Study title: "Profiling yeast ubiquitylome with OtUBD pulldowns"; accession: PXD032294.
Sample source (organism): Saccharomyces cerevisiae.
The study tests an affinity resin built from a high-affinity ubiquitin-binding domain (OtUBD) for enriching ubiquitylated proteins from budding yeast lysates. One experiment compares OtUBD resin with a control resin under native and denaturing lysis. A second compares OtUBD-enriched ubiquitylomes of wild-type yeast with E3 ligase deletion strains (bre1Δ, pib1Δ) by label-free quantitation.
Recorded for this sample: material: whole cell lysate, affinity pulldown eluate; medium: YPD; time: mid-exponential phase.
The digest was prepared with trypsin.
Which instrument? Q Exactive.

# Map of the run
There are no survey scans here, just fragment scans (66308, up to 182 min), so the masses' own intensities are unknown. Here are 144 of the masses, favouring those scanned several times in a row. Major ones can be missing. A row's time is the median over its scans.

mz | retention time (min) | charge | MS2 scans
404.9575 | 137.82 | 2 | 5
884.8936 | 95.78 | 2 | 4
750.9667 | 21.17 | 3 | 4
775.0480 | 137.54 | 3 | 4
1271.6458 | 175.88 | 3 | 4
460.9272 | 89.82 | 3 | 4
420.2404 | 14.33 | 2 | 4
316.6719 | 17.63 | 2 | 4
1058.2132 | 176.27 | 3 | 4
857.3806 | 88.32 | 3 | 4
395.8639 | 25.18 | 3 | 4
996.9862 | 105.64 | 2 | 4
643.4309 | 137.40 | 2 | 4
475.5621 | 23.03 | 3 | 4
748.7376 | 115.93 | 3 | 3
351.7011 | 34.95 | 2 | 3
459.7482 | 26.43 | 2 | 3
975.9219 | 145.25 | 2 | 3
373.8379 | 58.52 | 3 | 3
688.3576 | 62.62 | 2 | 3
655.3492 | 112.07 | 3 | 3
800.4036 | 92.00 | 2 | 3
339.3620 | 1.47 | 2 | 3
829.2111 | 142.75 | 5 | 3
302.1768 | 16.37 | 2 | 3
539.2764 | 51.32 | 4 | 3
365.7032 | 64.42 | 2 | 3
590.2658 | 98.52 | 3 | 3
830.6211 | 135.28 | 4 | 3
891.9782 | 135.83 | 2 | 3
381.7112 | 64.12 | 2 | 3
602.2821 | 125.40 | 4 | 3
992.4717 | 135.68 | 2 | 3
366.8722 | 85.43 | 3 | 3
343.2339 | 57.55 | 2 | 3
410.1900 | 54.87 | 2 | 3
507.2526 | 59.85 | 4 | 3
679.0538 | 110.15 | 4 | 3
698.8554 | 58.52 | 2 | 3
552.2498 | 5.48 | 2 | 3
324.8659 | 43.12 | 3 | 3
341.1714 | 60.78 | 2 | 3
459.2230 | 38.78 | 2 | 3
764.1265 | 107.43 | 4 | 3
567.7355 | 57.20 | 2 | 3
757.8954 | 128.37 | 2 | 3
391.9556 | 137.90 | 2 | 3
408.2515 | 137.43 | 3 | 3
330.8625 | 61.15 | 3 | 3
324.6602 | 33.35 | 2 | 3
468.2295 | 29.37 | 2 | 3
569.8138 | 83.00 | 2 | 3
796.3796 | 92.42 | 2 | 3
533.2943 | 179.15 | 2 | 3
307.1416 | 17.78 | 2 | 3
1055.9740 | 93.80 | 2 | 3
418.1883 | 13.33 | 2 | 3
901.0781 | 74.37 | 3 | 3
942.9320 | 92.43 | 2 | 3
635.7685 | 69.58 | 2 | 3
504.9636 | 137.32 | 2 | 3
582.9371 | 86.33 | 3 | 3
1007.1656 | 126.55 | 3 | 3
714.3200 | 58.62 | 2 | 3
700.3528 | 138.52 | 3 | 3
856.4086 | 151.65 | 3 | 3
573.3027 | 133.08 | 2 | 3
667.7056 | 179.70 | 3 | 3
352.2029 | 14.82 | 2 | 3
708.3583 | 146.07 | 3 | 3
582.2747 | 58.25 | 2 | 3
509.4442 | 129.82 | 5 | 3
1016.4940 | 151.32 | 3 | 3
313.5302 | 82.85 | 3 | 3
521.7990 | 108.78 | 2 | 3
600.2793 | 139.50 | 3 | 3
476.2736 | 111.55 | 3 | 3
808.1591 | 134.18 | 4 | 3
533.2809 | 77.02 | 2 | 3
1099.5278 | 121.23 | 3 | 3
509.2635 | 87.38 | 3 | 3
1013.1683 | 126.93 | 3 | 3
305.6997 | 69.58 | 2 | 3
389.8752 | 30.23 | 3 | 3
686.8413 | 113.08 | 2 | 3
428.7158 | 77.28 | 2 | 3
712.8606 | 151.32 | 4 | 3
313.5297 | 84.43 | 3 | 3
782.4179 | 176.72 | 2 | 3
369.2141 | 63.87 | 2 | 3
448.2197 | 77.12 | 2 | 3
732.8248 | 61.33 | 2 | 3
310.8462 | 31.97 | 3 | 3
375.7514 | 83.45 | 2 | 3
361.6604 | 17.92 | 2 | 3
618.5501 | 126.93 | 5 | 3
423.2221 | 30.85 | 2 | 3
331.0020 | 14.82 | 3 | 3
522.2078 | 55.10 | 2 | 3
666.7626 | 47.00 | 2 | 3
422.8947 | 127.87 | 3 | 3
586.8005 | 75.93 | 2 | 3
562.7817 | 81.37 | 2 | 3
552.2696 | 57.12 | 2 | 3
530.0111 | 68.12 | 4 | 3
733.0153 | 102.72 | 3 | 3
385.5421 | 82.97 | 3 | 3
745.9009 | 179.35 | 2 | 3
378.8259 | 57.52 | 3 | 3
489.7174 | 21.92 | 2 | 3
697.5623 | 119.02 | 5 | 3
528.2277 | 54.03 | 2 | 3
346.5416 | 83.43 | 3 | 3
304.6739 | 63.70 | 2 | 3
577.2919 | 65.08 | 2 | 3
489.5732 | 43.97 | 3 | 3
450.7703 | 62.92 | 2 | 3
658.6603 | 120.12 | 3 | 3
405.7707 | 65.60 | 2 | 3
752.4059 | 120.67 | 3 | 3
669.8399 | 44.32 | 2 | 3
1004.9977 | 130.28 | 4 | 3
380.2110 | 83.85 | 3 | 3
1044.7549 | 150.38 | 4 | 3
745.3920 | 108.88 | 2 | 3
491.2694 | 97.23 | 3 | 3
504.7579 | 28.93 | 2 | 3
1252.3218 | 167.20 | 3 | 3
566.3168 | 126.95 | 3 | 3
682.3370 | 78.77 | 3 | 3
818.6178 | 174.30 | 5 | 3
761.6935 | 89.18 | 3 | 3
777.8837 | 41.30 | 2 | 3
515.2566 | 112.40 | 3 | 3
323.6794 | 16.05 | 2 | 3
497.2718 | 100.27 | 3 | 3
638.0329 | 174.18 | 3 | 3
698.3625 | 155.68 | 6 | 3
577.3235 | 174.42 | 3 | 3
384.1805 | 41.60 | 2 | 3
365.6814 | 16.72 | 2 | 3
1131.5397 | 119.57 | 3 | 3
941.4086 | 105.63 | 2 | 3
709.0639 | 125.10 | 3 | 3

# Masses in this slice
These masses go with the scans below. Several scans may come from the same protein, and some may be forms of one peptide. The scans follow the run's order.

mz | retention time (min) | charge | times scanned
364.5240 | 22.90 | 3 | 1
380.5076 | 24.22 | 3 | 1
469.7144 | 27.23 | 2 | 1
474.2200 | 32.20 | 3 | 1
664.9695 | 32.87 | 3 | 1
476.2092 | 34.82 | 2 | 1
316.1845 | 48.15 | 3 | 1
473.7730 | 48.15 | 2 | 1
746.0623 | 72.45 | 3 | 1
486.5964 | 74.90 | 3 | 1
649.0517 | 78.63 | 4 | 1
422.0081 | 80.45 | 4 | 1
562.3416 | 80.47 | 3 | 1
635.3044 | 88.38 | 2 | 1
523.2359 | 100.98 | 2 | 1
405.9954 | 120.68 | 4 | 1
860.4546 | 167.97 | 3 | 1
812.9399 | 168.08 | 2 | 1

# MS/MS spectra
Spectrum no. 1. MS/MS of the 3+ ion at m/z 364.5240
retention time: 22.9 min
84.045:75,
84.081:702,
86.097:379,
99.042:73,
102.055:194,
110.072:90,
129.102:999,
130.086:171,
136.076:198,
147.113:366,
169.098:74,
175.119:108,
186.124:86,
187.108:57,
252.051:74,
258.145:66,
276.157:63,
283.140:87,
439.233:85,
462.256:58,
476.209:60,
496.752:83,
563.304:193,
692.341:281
Peak labels: y_1 +K 147.113 | y_2 +E 276.157 | y_4 +SV 462.256 | y_5 +T 563.304 | y_6 +E 692.341 | y_8^2+ +GK 439.233 | y_9^2+ +D 496.752 | y_1-18 129.102 | y_1-17 130.086 | y_2-18 258.145 | a_2 187.108 | immonium E-18 84.045 | immonium K-17 84.081 | immonium E 102.055
Proposed sequence: VDGKETSVEK
Match confidence: 0.99
Protein: Long-chain-fatty-acid--CoA ligase 1 (FAA1, P30624)

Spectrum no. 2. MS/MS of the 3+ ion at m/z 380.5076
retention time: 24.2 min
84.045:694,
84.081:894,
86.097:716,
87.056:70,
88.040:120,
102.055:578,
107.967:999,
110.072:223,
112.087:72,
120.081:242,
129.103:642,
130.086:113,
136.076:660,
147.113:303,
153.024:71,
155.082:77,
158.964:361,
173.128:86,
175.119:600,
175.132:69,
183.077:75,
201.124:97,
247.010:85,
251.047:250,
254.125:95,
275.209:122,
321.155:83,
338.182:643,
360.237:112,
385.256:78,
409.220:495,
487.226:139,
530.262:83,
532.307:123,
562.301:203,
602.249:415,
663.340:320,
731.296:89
Peak labels: y_1 +R 175.119 | y_2 +Y 338.182 | y_3 +A 409.220 | b_4 487.226 | b_5 +D 602.249 | b_6 +E 731.296 | y_2-17 321.155 | b_2-17 254.125 | a_1 87.056 | immonium E-18 84.045 | immonium D 88.040 | immonium E 102.055 | immonium R-17 112.087 | immonium Y 136.076
Proposed sequence: NRTDDEAYR
Match confidence: 0.99
Protein: Phosphatidylinositol 4-kinase PIK1 (PIK1, P39104)

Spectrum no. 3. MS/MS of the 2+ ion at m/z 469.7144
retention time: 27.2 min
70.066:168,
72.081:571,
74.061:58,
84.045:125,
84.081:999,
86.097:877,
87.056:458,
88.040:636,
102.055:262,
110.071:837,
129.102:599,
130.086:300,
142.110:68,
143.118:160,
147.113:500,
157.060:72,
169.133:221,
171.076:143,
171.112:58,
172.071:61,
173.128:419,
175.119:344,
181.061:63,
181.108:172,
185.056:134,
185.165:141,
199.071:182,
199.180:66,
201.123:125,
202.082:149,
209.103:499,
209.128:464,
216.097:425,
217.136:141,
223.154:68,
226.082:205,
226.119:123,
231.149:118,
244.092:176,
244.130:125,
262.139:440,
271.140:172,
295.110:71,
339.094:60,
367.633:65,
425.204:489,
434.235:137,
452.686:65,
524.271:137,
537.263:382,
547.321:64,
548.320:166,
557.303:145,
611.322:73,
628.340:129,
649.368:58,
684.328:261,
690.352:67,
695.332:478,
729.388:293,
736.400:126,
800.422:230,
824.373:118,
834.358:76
Peak labels: y_1 +K 147.113 | y_2 +D 262.139 | y_3 +Y 425.204 | y_4 +V 524.271 | y_6 +GN 695.332 | y_7 +E 824.373 | b_2 +NE 244.092 | y_1-18 129.102 | y_1-17 130.086 | y_2-18 244.130 | b_2-18 226.082 | a_1 87.056 | a_2 216.097 | internal-GNV 271.140 | immonium V 72.081 | immonium E-18 84.045 | immonium K-17 84.081 | immonium D 88.040 | immonium E 102.055
Proposed sequence: NEGNVYDK
Match confidence: 0.99
Protein: Protein NSG1 (NSG1, P38837)
Likely co-fragmented peptide: HATAPAVDR [z=2] - y_1 175.119 | b_2 209.103 | y_5 557.303 | y_6 628.340 | y_7 729.388 | y_8 800.422

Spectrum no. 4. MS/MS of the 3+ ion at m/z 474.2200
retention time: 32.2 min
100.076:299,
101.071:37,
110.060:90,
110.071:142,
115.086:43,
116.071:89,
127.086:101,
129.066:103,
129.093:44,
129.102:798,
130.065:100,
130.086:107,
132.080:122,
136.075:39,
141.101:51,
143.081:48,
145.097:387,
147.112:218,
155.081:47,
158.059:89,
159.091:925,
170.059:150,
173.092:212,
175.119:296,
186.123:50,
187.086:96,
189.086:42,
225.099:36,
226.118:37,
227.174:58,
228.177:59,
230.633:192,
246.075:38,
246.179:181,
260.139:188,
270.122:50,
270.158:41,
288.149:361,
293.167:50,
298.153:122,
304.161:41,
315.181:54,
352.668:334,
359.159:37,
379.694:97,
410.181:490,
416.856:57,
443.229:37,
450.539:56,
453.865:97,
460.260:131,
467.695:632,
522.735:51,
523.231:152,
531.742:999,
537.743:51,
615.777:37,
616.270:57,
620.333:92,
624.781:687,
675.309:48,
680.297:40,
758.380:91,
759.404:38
Peak labels: y_1 +R 175.119 | y_2 +E 304.161 | y_3 +R 460.260 | y_3^2+ 230.633 | y_4^2+ +D 288.149 | y_5^2+ +E 352.668 | y_6^2+ +D 410.181 | y_7^2+ +D 467.695 | y_8^2+ +K 531.742 | y_9^2+ +W 624.781 | y_9^3+ 416.856 | y_10^2+ +T 675.309 | y_10^3+ 450.539 | b_2 +AT 173.092 | b_6^2+ 359.159 | y_3-17 443.229 | y_8-18^2+ 522.735 | y_8-17^2+ 523.231 | y_9-18^2+ 615.777 | y_9-17^2+ 616.270 | b_2-18 155.081 | a_2 145.097 | internal-WK 315.181 | immonium W 159.091
Proposed sequence: ATWKDDEDRER
Match confidence: 0.99
Protein: Saccharopine dehydrogenase [NADP(+), L-glutamate-forming] (LYS9, P38999)

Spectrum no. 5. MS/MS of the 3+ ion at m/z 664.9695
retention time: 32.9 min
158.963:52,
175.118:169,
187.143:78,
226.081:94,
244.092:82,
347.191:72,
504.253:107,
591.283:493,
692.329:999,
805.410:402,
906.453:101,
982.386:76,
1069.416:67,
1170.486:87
Peak labels: y_1 +R 175.118 | y_4 +NNT 504.253 | y_5 +S 591.283 | y_6 +T 692.329 | y_7 +L 805.410 | y_8 +T 906.453 | b_2 +EN 244.092 | b_2-18 226.081 | b_8-18 982.386 | b_9-18 1069.416
Proposed sequence: ENNENRNESTLTSNNTR
Match confidence: 0.90
Protein: Phosphatidylinositol 4-kinase PIK1 (PIK1, P39104)

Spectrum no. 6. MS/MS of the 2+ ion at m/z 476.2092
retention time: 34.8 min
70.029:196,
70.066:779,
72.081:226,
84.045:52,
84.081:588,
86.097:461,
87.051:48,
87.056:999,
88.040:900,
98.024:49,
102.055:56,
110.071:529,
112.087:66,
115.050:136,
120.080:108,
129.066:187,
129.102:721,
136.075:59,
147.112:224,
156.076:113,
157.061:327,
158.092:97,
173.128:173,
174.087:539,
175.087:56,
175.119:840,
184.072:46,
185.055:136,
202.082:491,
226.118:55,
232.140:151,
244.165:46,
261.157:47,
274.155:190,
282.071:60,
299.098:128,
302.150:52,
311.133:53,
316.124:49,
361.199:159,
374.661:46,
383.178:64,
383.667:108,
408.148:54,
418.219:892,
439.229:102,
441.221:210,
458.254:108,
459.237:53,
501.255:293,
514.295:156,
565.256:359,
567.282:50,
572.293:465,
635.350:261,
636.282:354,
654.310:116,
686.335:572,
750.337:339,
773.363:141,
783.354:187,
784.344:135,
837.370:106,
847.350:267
Peak labels: y_1 +R 175.119 | y_2 +W 361.199 | y_3 +G 418.219 | y_4 +M[+15.9949] 565.256 | y_5 +A 636.282 | y_6 +N 750.337 | y_7 +S 837.370 | b_2 +NS 202.082 | b_3 +N 316.124 | y_1-17 158.092 | y_4-64 501.255 | y_5-64 572.293 | y_6-64 686.335 | y_7-64 773.363 | b_2-18 184.072 | b_2-17 185.055 | b_3-17 299.098 | a_1 87.056 | a_2 174.087 | immonium R-17 112.087
Proposed sequence: NSNAM[+15.9949]GWR
Match confidence: 0.99
Protein: Long-chain-fatty-acid--CoA ligase 1 (FAA1, P30624)

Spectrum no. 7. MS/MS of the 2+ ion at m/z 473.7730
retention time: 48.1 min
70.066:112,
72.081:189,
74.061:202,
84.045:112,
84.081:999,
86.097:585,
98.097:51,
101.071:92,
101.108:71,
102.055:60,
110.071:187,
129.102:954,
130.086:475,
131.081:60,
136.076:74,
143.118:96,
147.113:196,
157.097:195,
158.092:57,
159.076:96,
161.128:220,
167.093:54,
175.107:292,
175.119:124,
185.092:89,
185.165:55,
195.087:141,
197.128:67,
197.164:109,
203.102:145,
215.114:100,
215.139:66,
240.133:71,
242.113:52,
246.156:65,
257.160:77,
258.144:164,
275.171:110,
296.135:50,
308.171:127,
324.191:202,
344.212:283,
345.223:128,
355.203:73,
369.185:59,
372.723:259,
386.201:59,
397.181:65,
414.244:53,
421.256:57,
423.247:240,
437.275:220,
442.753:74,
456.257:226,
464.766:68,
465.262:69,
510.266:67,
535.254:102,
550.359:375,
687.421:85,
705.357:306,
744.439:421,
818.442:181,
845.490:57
Peak labels: y_1 +K 147.113 | y_2 +Q 275.171 | y_4 +ME 535.254 | y_6 +GI 705.357 | y_7 +L 818.442 | y_1-18 129.102 | y_1-17 130.086 | y_2-18 257.160 | y_2-17 258.144 | y_3-18 386.201 | a_1 101.108 | prec-18^2+ 464.766 | prec-17^2+ 465.262 | immonium E-18 84.045 | immonium K-17 84.081 | immonium L/I 86.097 | immonium Q 101.071 | immonium E 102.055
Proposed sequence: KLGIMEQK
Match confidence: 0.99
Protein: Long-chain-fatty-acid--CoA ligase 1 (FAA1, P30624)

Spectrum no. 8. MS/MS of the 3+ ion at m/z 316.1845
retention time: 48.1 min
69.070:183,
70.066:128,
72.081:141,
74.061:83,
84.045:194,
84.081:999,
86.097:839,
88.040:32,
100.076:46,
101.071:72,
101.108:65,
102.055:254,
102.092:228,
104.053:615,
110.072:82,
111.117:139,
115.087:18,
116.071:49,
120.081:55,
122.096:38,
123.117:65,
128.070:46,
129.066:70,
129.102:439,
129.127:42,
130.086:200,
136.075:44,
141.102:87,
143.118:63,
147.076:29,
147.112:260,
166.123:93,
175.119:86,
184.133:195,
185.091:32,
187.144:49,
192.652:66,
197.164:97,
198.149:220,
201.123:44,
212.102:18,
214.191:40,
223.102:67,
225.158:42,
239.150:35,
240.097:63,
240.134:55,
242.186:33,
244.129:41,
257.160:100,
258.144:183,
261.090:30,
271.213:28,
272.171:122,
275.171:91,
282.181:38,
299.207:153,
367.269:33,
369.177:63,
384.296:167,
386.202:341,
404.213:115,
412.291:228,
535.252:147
Same neutral mass as scan 7, in a different charge state and at about the same time. Recurring here: that scan's y_1, y_2 and y_4.
Peak labels: y_1 +K 147.112 | y_1^2+ 74.061 | y_2 +Q 275.171 | y_3 +E 404.213 | y_4 +M 535.252 | b_2 +KL 242.186 | b_3 +G 299.207 | b_4 +I 412.291 | b_5^2+ +M 272.171 | y_1-18 129.102 | y_1-17 130.086 | y_2-18 257.160 | y_2-17 258.144 | y_3-18 386.202 | b_2-17 225.158 | b_3-17 282.181 | b_3-18^2+ 141.102 | a_1 101.108 | a_2 214.191 | a_3 271.213 | a_4 384.296 | internal-ME 261.090 | immonium E-18 84.045 | immonium K-17 84.081 | immonium L/I 86.097 | immonium Q 101.071 | immonium E 102.055 | immonium M 104.053
Proposed sequence: KLGIMEQK
Match confidence: 0.99
Protein: Long-chain-fatty-acid--CoA ligase 1 (FAA1, P30624)

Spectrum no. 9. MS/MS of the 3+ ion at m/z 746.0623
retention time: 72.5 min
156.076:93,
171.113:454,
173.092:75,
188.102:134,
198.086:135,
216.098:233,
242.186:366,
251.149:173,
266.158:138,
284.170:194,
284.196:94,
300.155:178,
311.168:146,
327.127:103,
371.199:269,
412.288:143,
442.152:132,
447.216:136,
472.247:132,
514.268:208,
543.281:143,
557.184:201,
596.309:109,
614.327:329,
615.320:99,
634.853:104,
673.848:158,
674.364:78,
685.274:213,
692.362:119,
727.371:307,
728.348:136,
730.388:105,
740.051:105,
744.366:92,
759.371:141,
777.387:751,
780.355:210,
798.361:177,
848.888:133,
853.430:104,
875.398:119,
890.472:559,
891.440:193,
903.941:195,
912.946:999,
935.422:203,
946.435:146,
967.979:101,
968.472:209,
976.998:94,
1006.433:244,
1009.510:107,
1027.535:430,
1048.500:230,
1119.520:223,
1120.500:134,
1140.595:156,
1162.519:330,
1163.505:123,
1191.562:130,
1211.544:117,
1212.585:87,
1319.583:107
Peak labels: y_2 +HK 284.170 | y_3 +S 371.199 | y_4 +T 472.247 | y_5 +A 543.281 | y_6 +A 614.327 | y_7 +Y 777.387 | y_8 +L 890.472 | y_9 +H 1027.535 | y_9^2+ 514.268 | y_10 +L 1140.595 | y_11^2+ +K 634.853 | y_12^2+ +D 692.362 | y_16^2+ 912.946 | b_2 +IG 171.113 | b_3 +L 284.196 | b_4 +K 412.288 | b_8 853.430 | b_9 +D 968.472 | b_12^2+ +KLH 673.848 | b_13^2+ +L 730.388 | b_18^2+ 976.998 | y_2-18 266.158 | y_6-18 596.309 | y_7-18 759.371 | y_9-18 1009.510 | y_16-18^2+ 903.941 | y_17-18^2+ 967.979 | prec-18^3+ 740.051 | internal-AT 173.092 | internal-LK 242.186 | internal-LH 251.149 | internal-PND 327.127 | internal-PNDD 442.152 | internal-PNDDDK 685.274
Proposed sequence: IGLKPNDDDKLHLYAATSHK
Match confidence: 0.99
Protein: Long-chain-fatty-acid--CoA ligase 1 (FAA1, P30624)

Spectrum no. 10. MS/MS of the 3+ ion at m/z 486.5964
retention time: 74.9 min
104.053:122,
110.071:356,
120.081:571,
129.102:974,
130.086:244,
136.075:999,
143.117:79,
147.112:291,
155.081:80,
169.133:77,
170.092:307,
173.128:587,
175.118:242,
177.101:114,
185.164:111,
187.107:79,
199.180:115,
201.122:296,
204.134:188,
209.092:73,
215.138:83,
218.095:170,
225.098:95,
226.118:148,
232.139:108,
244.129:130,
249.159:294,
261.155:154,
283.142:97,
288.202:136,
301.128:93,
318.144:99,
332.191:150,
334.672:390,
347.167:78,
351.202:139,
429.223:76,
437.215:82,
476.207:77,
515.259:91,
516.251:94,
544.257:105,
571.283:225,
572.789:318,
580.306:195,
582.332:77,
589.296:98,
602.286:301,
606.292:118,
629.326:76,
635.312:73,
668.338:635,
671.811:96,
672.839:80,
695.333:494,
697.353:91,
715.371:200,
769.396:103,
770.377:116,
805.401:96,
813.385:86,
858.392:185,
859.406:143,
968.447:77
Peak labels: y_1 +K 147.112 | y_2 +N 261.155 | y_3 +A 332.191 | y_5 +HI 582.332 | y_6 +D 697.353 | y_10^2+ 572.789 | y_11^2+ +I 629.326 | y_12^2+ +S 672.839 | b_2 +LS 201.122 | y_1-18 129.102 | y_1-17 130.086 | y_2-17 244.129 | b_8-17 859.406 | a_2 173.128 | internal-DHIA 437.215 | immonium H 110.071 | immonium F 120.081
Proposed sequence: LSIGFDKDHIANK
Match confidence: 0.99
Protein: Probable NADPH:adrenodoxin oxidoreductase, mitochondrial (ARH1, P48360)

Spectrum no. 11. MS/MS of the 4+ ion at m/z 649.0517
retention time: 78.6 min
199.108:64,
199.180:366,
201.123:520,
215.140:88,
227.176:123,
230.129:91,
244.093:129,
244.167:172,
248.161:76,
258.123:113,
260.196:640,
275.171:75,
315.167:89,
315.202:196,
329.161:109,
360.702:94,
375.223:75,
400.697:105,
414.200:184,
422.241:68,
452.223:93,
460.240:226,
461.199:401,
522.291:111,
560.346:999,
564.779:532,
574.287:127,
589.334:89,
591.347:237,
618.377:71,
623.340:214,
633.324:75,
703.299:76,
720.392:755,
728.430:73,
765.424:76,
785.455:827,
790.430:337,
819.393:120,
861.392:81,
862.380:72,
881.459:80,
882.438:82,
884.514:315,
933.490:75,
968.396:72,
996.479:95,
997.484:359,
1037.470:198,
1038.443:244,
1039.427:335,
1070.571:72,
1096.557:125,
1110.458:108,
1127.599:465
Peak labels: y_2 +IK 260.196 | y_3 +D 375.223 | y_4 +F 522.291 | y_5 +T 623.340 | y_6 +P 720.392 | y_6^2+ 360.702 | b_3 +KAD 315.167 | b_4 +H 452.223 | b_10 1037.470 | internal-PTFD 461.199 | internal-PTFDI 574.287
Proposed sequence: KADHQDDGGIKDYGDGSNPTFDIK
Match confidence: 0.90
Protein: Translation machinery-associated protein 46 (TMA46, Q12000)

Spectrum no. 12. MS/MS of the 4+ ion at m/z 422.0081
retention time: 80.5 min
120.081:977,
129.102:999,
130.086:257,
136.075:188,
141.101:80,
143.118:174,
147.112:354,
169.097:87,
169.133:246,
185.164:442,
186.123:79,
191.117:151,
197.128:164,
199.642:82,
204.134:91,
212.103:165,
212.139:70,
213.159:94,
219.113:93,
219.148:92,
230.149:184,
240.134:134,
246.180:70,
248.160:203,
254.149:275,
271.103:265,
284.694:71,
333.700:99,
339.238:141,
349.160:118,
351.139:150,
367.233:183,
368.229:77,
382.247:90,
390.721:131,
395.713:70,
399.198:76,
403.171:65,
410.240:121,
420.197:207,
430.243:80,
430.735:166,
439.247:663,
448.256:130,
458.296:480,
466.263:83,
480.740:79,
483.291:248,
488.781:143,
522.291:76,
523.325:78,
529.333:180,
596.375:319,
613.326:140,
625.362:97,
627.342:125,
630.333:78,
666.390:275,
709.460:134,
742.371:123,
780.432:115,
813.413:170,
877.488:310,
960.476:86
Peak labels: y_1 +K 147.112 | y_2 +T 248.160 | y_4 +PL 458.296 | y_5 +A 529.333 | y_6 +H 666.390 | y_6^2+ 333.700 | y_7 +N 780.432 | y_7^2+ 390.721 | y_8 +P 877.488 | y_8^2+ 439.247 | y_9^2+ +V 488.781 | b_2 +TK 230.149 | b_5 +PVG 483.291 | b_6 +I 596.375 | b_7 +I 709.460 | y_1-18 129.102 | y_1-17 130.086 | y_8-18^2+ 430.243 | y_8-17^2+ 430.735 | b_2-18 212.139 | b_5-17 466.263 | internal-PVG 254.149 | internal-PNH 349.160 | internal-PVGI 367.233 | internal-KPVG 382.247 | internal-PNHA 420.197 | internal-PNHAPL 630.333
Proposed sequence: TKPVGIIVPNHAPLTK
Match confidence: 0.99
Protein: Long-chain-fatty-acid--CoA ligase 1 (FAA1, P30624)

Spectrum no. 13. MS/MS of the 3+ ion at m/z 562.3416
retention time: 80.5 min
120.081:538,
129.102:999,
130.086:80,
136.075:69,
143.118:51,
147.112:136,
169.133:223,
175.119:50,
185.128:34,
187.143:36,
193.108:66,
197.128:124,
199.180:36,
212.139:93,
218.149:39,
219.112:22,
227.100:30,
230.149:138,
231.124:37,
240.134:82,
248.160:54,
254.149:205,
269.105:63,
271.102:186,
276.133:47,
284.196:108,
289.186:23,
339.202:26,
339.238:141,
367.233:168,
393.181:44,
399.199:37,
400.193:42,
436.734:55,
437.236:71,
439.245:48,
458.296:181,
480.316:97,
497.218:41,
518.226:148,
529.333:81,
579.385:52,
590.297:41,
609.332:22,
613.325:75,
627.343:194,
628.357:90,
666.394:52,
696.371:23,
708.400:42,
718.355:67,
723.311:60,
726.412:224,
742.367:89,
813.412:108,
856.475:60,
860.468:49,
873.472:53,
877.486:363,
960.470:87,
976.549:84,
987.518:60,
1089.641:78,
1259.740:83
The same neutral mass as scan 12, at another charge and at about the same time. Shared peaks include that scan's b_2, y_1, y_2, y_4, y_5, y_6, y_8 and y_8^2+.
Peak labels: y_1 +K 147.112 | y_2 +T 248.160 | y_4 +PL 458.296 | y_5 +A 529.333 | y_6 +H 666.394 | y_8 +PN 877.486 | y_8^2+ 439.245 | y_9 +V 976.549 | y_10 +I 1089.641 | y_12 +GI 1259.740 | b_2 +TK 230.149 | y_1-18 129.102 | y_1-17 130.086 | y_8-17 860.468 | b_2-18 212.139 | internal-PVG 254.149 | internal-GII 284.196 | internal-PVGI 367.233 | internal-PVGII 480.316 | internal-PVGIIV 579.385
Proposed sequence: TKPVGIIVPNHAPLTK
Match confidence: 0.99
Protein: Long-chain-fatty-acid--CoA ligase 1 (FAA1, P30624)

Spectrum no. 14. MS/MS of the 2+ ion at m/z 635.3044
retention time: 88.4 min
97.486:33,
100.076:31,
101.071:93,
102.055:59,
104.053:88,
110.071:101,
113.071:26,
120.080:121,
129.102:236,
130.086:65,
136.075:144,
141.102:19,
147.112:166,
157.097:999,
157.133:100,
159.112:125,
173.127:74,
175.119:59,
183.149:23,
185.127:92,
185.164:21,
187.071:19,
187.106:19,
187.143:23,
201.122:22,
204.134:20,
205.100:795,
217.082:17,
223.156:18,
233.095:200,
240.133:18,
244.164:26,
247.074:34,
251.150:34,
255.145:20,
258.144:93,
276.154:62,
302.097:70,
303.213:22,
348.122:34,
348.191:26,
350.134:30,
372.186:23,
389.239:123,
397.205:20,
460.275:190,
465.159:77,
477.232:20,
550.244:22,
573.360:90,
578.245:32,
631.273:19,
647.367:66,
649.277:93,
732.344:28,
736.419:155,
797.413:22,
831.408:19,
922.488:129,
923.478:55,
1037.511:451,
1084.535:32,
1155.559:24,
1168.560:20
Peak labels: y_1 +K 147.112 | y_2 +E 276.154 | y_3 +L 389.239 | y_4 +A 460.275 | y_5 +I 573.360 | y_6 +Y 736.419 | y_8 +GE 922.488 | y_9 +N[+0.9840] 1037.511 | y_10 +M 1168.560 | b_2 +TM 233.095 | b_3 +N[+0.9840] 348.122 | y_1-18 129.102 | y_1-17 130.086 | y_2-18 258.144 | a_2 205.100 | internal-IA-28 157.133 | internal-IA 185.127 | internal-GE 187.071 | internal-MN[+0.9840] 247.074 | internal-N[+0.9840]GE 302.097 | internal-YIA 348.191 | internal-GEY 350.134 | internal-N[+0.9840]GEY 465.159 | internal-EYIA 477.232 | immonium E 102.055 | immonium M 104.053 | immonium Y 136.075
Proposed sequence: TMN[+0.9840]GEYIALEK
Match confidence: 0.99
Protein: Long-chain-fatty-acid--CoA ligase 1 (FAA1, P30624)

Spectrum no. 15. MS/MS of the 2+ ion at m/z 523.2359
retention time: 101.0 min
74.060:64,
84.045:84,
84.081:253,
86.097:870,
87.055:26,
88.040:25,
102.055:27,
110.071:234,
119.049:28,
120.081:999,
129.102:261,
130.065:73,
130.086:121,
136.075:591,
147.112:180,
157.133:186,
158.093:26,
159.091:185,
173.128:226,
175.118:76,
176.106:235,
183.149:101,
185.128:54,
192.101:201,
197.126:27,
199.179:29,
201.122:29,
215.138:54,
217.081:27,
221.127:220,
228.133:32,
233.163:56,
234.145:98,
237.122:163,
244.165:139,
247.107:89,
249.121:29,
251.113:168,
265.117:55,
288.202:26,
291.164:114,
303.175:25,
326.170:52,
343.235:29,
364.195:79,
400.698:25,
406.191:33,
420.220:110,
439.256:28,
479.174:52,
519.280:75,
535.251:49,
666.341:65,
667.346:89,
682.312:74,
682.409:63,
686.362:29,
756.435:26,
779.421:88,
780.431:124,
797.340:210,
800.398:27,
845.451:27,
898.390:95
Peak labels: y_1 +K 147.112 | y_2 +S 234.145 | y_3 +W 420.220 | y_4 +D 535.251 | y_5 +F 682.312 | y_6 +D 797.340 | y_7 +T 898.390 | b_2 +FT 249.121 | y_1-18 129.102 | y_1-17 130.086 | a_2 221.127 | internal-TDFD 479.174 | immonium T 74.060 | immonium K-17 84.081 | immonium D 88.040 | immonium F 120.081 | immonium W 159.091
Proposed sequence: FTDFDWSK
Match confidence: 0.99
Protein: Probable NADPH:adrenodoxin oxidoreductase, mitochondrial (ARH1, P48360)

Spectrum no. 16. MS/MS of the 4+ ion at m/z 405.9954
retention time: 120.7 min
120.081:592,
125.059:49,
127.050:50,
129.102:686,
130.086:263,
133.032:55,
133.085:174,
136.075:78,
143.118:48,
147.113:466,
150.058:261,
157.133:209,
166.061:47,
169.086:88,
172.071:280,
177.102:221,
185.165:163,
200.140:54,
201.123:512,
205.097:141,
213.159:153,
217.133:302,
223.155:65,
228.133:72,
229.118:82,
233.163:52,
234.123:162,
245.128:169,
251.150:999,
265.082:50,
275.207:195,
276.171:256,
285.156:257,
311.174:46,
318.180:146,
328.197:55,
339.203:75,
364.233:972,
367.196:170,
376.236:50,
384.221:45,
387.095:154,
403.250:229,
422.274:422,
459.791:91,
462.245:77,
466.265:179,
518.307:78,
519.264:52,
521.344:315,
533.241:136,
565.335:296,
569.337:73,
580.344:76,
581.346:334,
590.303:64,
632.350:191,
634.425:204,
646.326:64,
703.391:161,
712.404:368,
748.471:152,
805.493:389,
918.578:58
Peak labels: y_1 +K 147.113 | y_2 +K 275.207 | y_3 +F 422.274 | y_4 +V 521.344 | y_5 +L 634.425 | y_6 +N 748.471 | y_7 +G 805.493 | y_7^2+ 403.250 | y_8 +L 918.578 | y_8^2+ 459.791 | b_2 +LH 251.150 | b_3 +I 364.233 | b_5 +PG 518.307 | b_7 +GG 632.350 | b_8 +A 703.391 | y_1-18 129.102 | y_1-17 130.086 | a_2 223.155 | internal-GN 172.071 | internal-LV-28 185.165 | internal-NL-28 200.140 | internal-LV 213.159 | internal-NL 228.133 | internal-FK 276.171 | internal-LGN 285.156 | internal-GNLV 384.221 | immonium F 120.081
Proposed sequence: LHIPGGGALGNLVFKK
Match confidence: 0.99
Protein: Long-chain-fatty-acid--CoA ligase 1 (FAA1, P30624)

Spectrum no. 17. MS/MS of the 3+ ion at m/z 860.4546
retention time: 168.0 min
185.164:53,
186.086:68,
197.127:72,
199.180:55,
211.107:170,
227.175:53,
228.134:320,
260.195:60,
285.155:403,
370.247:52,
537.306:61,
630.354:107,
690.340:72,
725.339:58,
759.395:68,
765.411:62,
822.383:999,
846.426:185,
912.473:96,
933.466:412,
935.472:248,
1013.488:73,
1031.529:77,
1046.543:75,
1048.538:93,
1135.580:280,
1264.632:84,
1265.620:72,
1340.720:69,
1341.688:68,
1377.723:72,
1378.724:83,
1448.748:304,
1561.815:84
Peak labels: y_5 725.339 | y_6 +P 822.383 | y_7 +L 935.472 | y_8 +L 1048.538 | y_9 +S 1135.580 | y_10 +E 1264.632 | y_11 +L 1377.723 | y_12 +A 1448.748 | y_13 +I 1561.815 | b_2 +VQ 228.134 | b_3 +G 285.155 | b_6 +IYE 690.340 | y_8-17 1031.529 | b_2-17 211.107 | internal-QG 186.086 | internal-LL-28 199.180 | internal-LL 227.175 | y_11 iso1 1378.724
Proposed sequence: VQGIYEISQIALESLLPYYHSR
Match confidence: 0.99
Protein: Vacuolar protein sorting-associated protein 8 (VPS8, P39702)

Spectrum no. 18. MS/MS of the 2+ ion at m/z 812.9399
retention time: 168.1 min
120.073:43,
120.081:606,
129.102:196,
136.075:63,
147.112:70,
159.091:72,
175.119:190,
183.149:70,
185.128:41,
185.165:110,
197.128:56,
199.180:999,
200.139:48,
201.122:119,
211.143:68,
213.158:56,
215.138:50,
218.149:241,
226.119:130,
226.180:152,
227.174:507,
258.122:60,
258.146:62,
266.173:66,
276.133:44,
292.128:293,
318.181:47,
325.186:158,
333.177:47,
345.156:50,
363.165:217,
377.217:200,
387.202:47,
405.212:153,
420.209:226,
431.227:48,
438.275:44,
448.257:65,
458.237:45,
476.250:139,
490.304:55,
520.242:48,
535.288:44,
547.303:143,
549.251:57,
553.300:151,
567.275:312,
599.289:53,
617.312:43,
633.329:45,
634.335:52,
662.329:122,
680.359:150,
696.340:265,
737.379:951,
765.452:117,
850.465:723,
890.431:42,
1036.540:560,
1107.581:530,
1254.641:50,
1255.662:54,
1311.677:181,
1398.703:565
Peak labels: y_1 +K 147.112 | y_2 +A 218.149 | y_3 +D 333.177 | y_4 +S 420.209 | y_5 +F 567.275 | y_6 +L 680.359 | y_7 +G 737.379 | y_8 +L 850.465 | y_9 +W 1036.540 | y_10 +A 1107.581 | y_11 +F 1254.641 | y_12 +G 1311.677 | y_13 +S 1398.703 | b_2 +IL 227.174 | y_1-18 129.102 | y_2-18 200.139 | y_2-17 201.122 | a_2 199.180 | internal-AW 258.122 | internal-LSG 258.146 | internal-GFA 276.133 | internal-SGF 292.128 | internal-GLF 318.181 | internal-SGFA 363.165 | internal-LSGF 405.212 | immonium F 120.081 | immonium W 159.091
Proposed sequence: ILSGFAWLGLFSDAK
Match confidence: 0.99
Protein: Saccharopine dehydrogenase [NADP(+), L-glutamate-forming] (LYS9, P38999)

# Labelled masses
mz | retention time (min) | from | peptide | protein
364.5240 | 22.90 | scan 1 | VDGKETSVEK | FAA1
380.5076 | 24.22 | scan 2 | NRTDDEAYR | PIK1
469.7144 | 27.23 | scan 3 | NEGNVYDK | NSG1
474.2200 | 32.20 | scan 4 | ATWKDDEDRER | LYS9
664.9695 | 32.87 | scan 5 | ENNENRNESTLTSNNTR | PIK1
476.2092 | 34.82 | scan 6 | NSNAM[+15.9949]GWR | FAA1
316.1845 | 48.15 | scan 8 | KLGIMEQK | FAA1
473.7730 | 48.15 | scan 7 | KLGIMEQK | FAA1
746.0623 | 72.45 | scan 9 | IGLKPNDDDKLHLYAATSHK | FAA1
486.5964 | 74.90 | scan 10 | LSIGFDKDHIANK | ARH1
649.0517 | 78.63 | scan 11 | KADHQDDGGIKDYGDGSNPTFDIK | TMA46
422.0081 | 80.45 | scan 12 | TKPVGIIVPNHAPLTK | FAA1
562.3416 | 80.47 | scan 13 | TKPVGIIVPNHAPLTK | FAA1
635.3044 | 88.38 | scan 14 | TMN[+0.9840]GEYIALEK | FAA1
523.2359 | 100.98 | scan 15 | FTDFDWSK | ARH1
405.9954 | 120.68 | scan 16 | LHIPGGGALGNLVFKK | FAA1
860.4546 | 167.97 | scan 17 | VQGIYEISQIALESLLPYYHSR | VPS8
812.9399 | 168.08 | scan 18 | ILSGFAWLGLFSDAK | LYS9

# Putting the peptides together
- Scans 1, 6, 7, 8, 9, 12, 13, 14 and 16: 7 peptides of Long-chain-fatty-acid--CoA ligase 1 (FAA1, P30624). These scans cover residues 55-62, 78-87, 119-138, 403-418, 560-570, 593-608 and 612-619 of its 700 residues.
- Scans 2 and 5: 2 peptides of Phosphatidylinositol 4-kinase PIK1 (PIK1, P39104). These scans cover residues 562-578 and 631-639 of its 1066 residues.
- Scans 4 and 18: 2 peptides of Saccharopine dehydrogenase [NADP(+), L-glutamate-forming] (LYS9, P38999). These scans cover residues 303-328 of its 446 residues.
- Scans 10 and 15: 2 peptides of Probable NADPH:adrenodoxin oxidoreductase, mitochondrial (ARH1, P48360). These scans cover residues 161-168 and 375-387 of its 493 residues.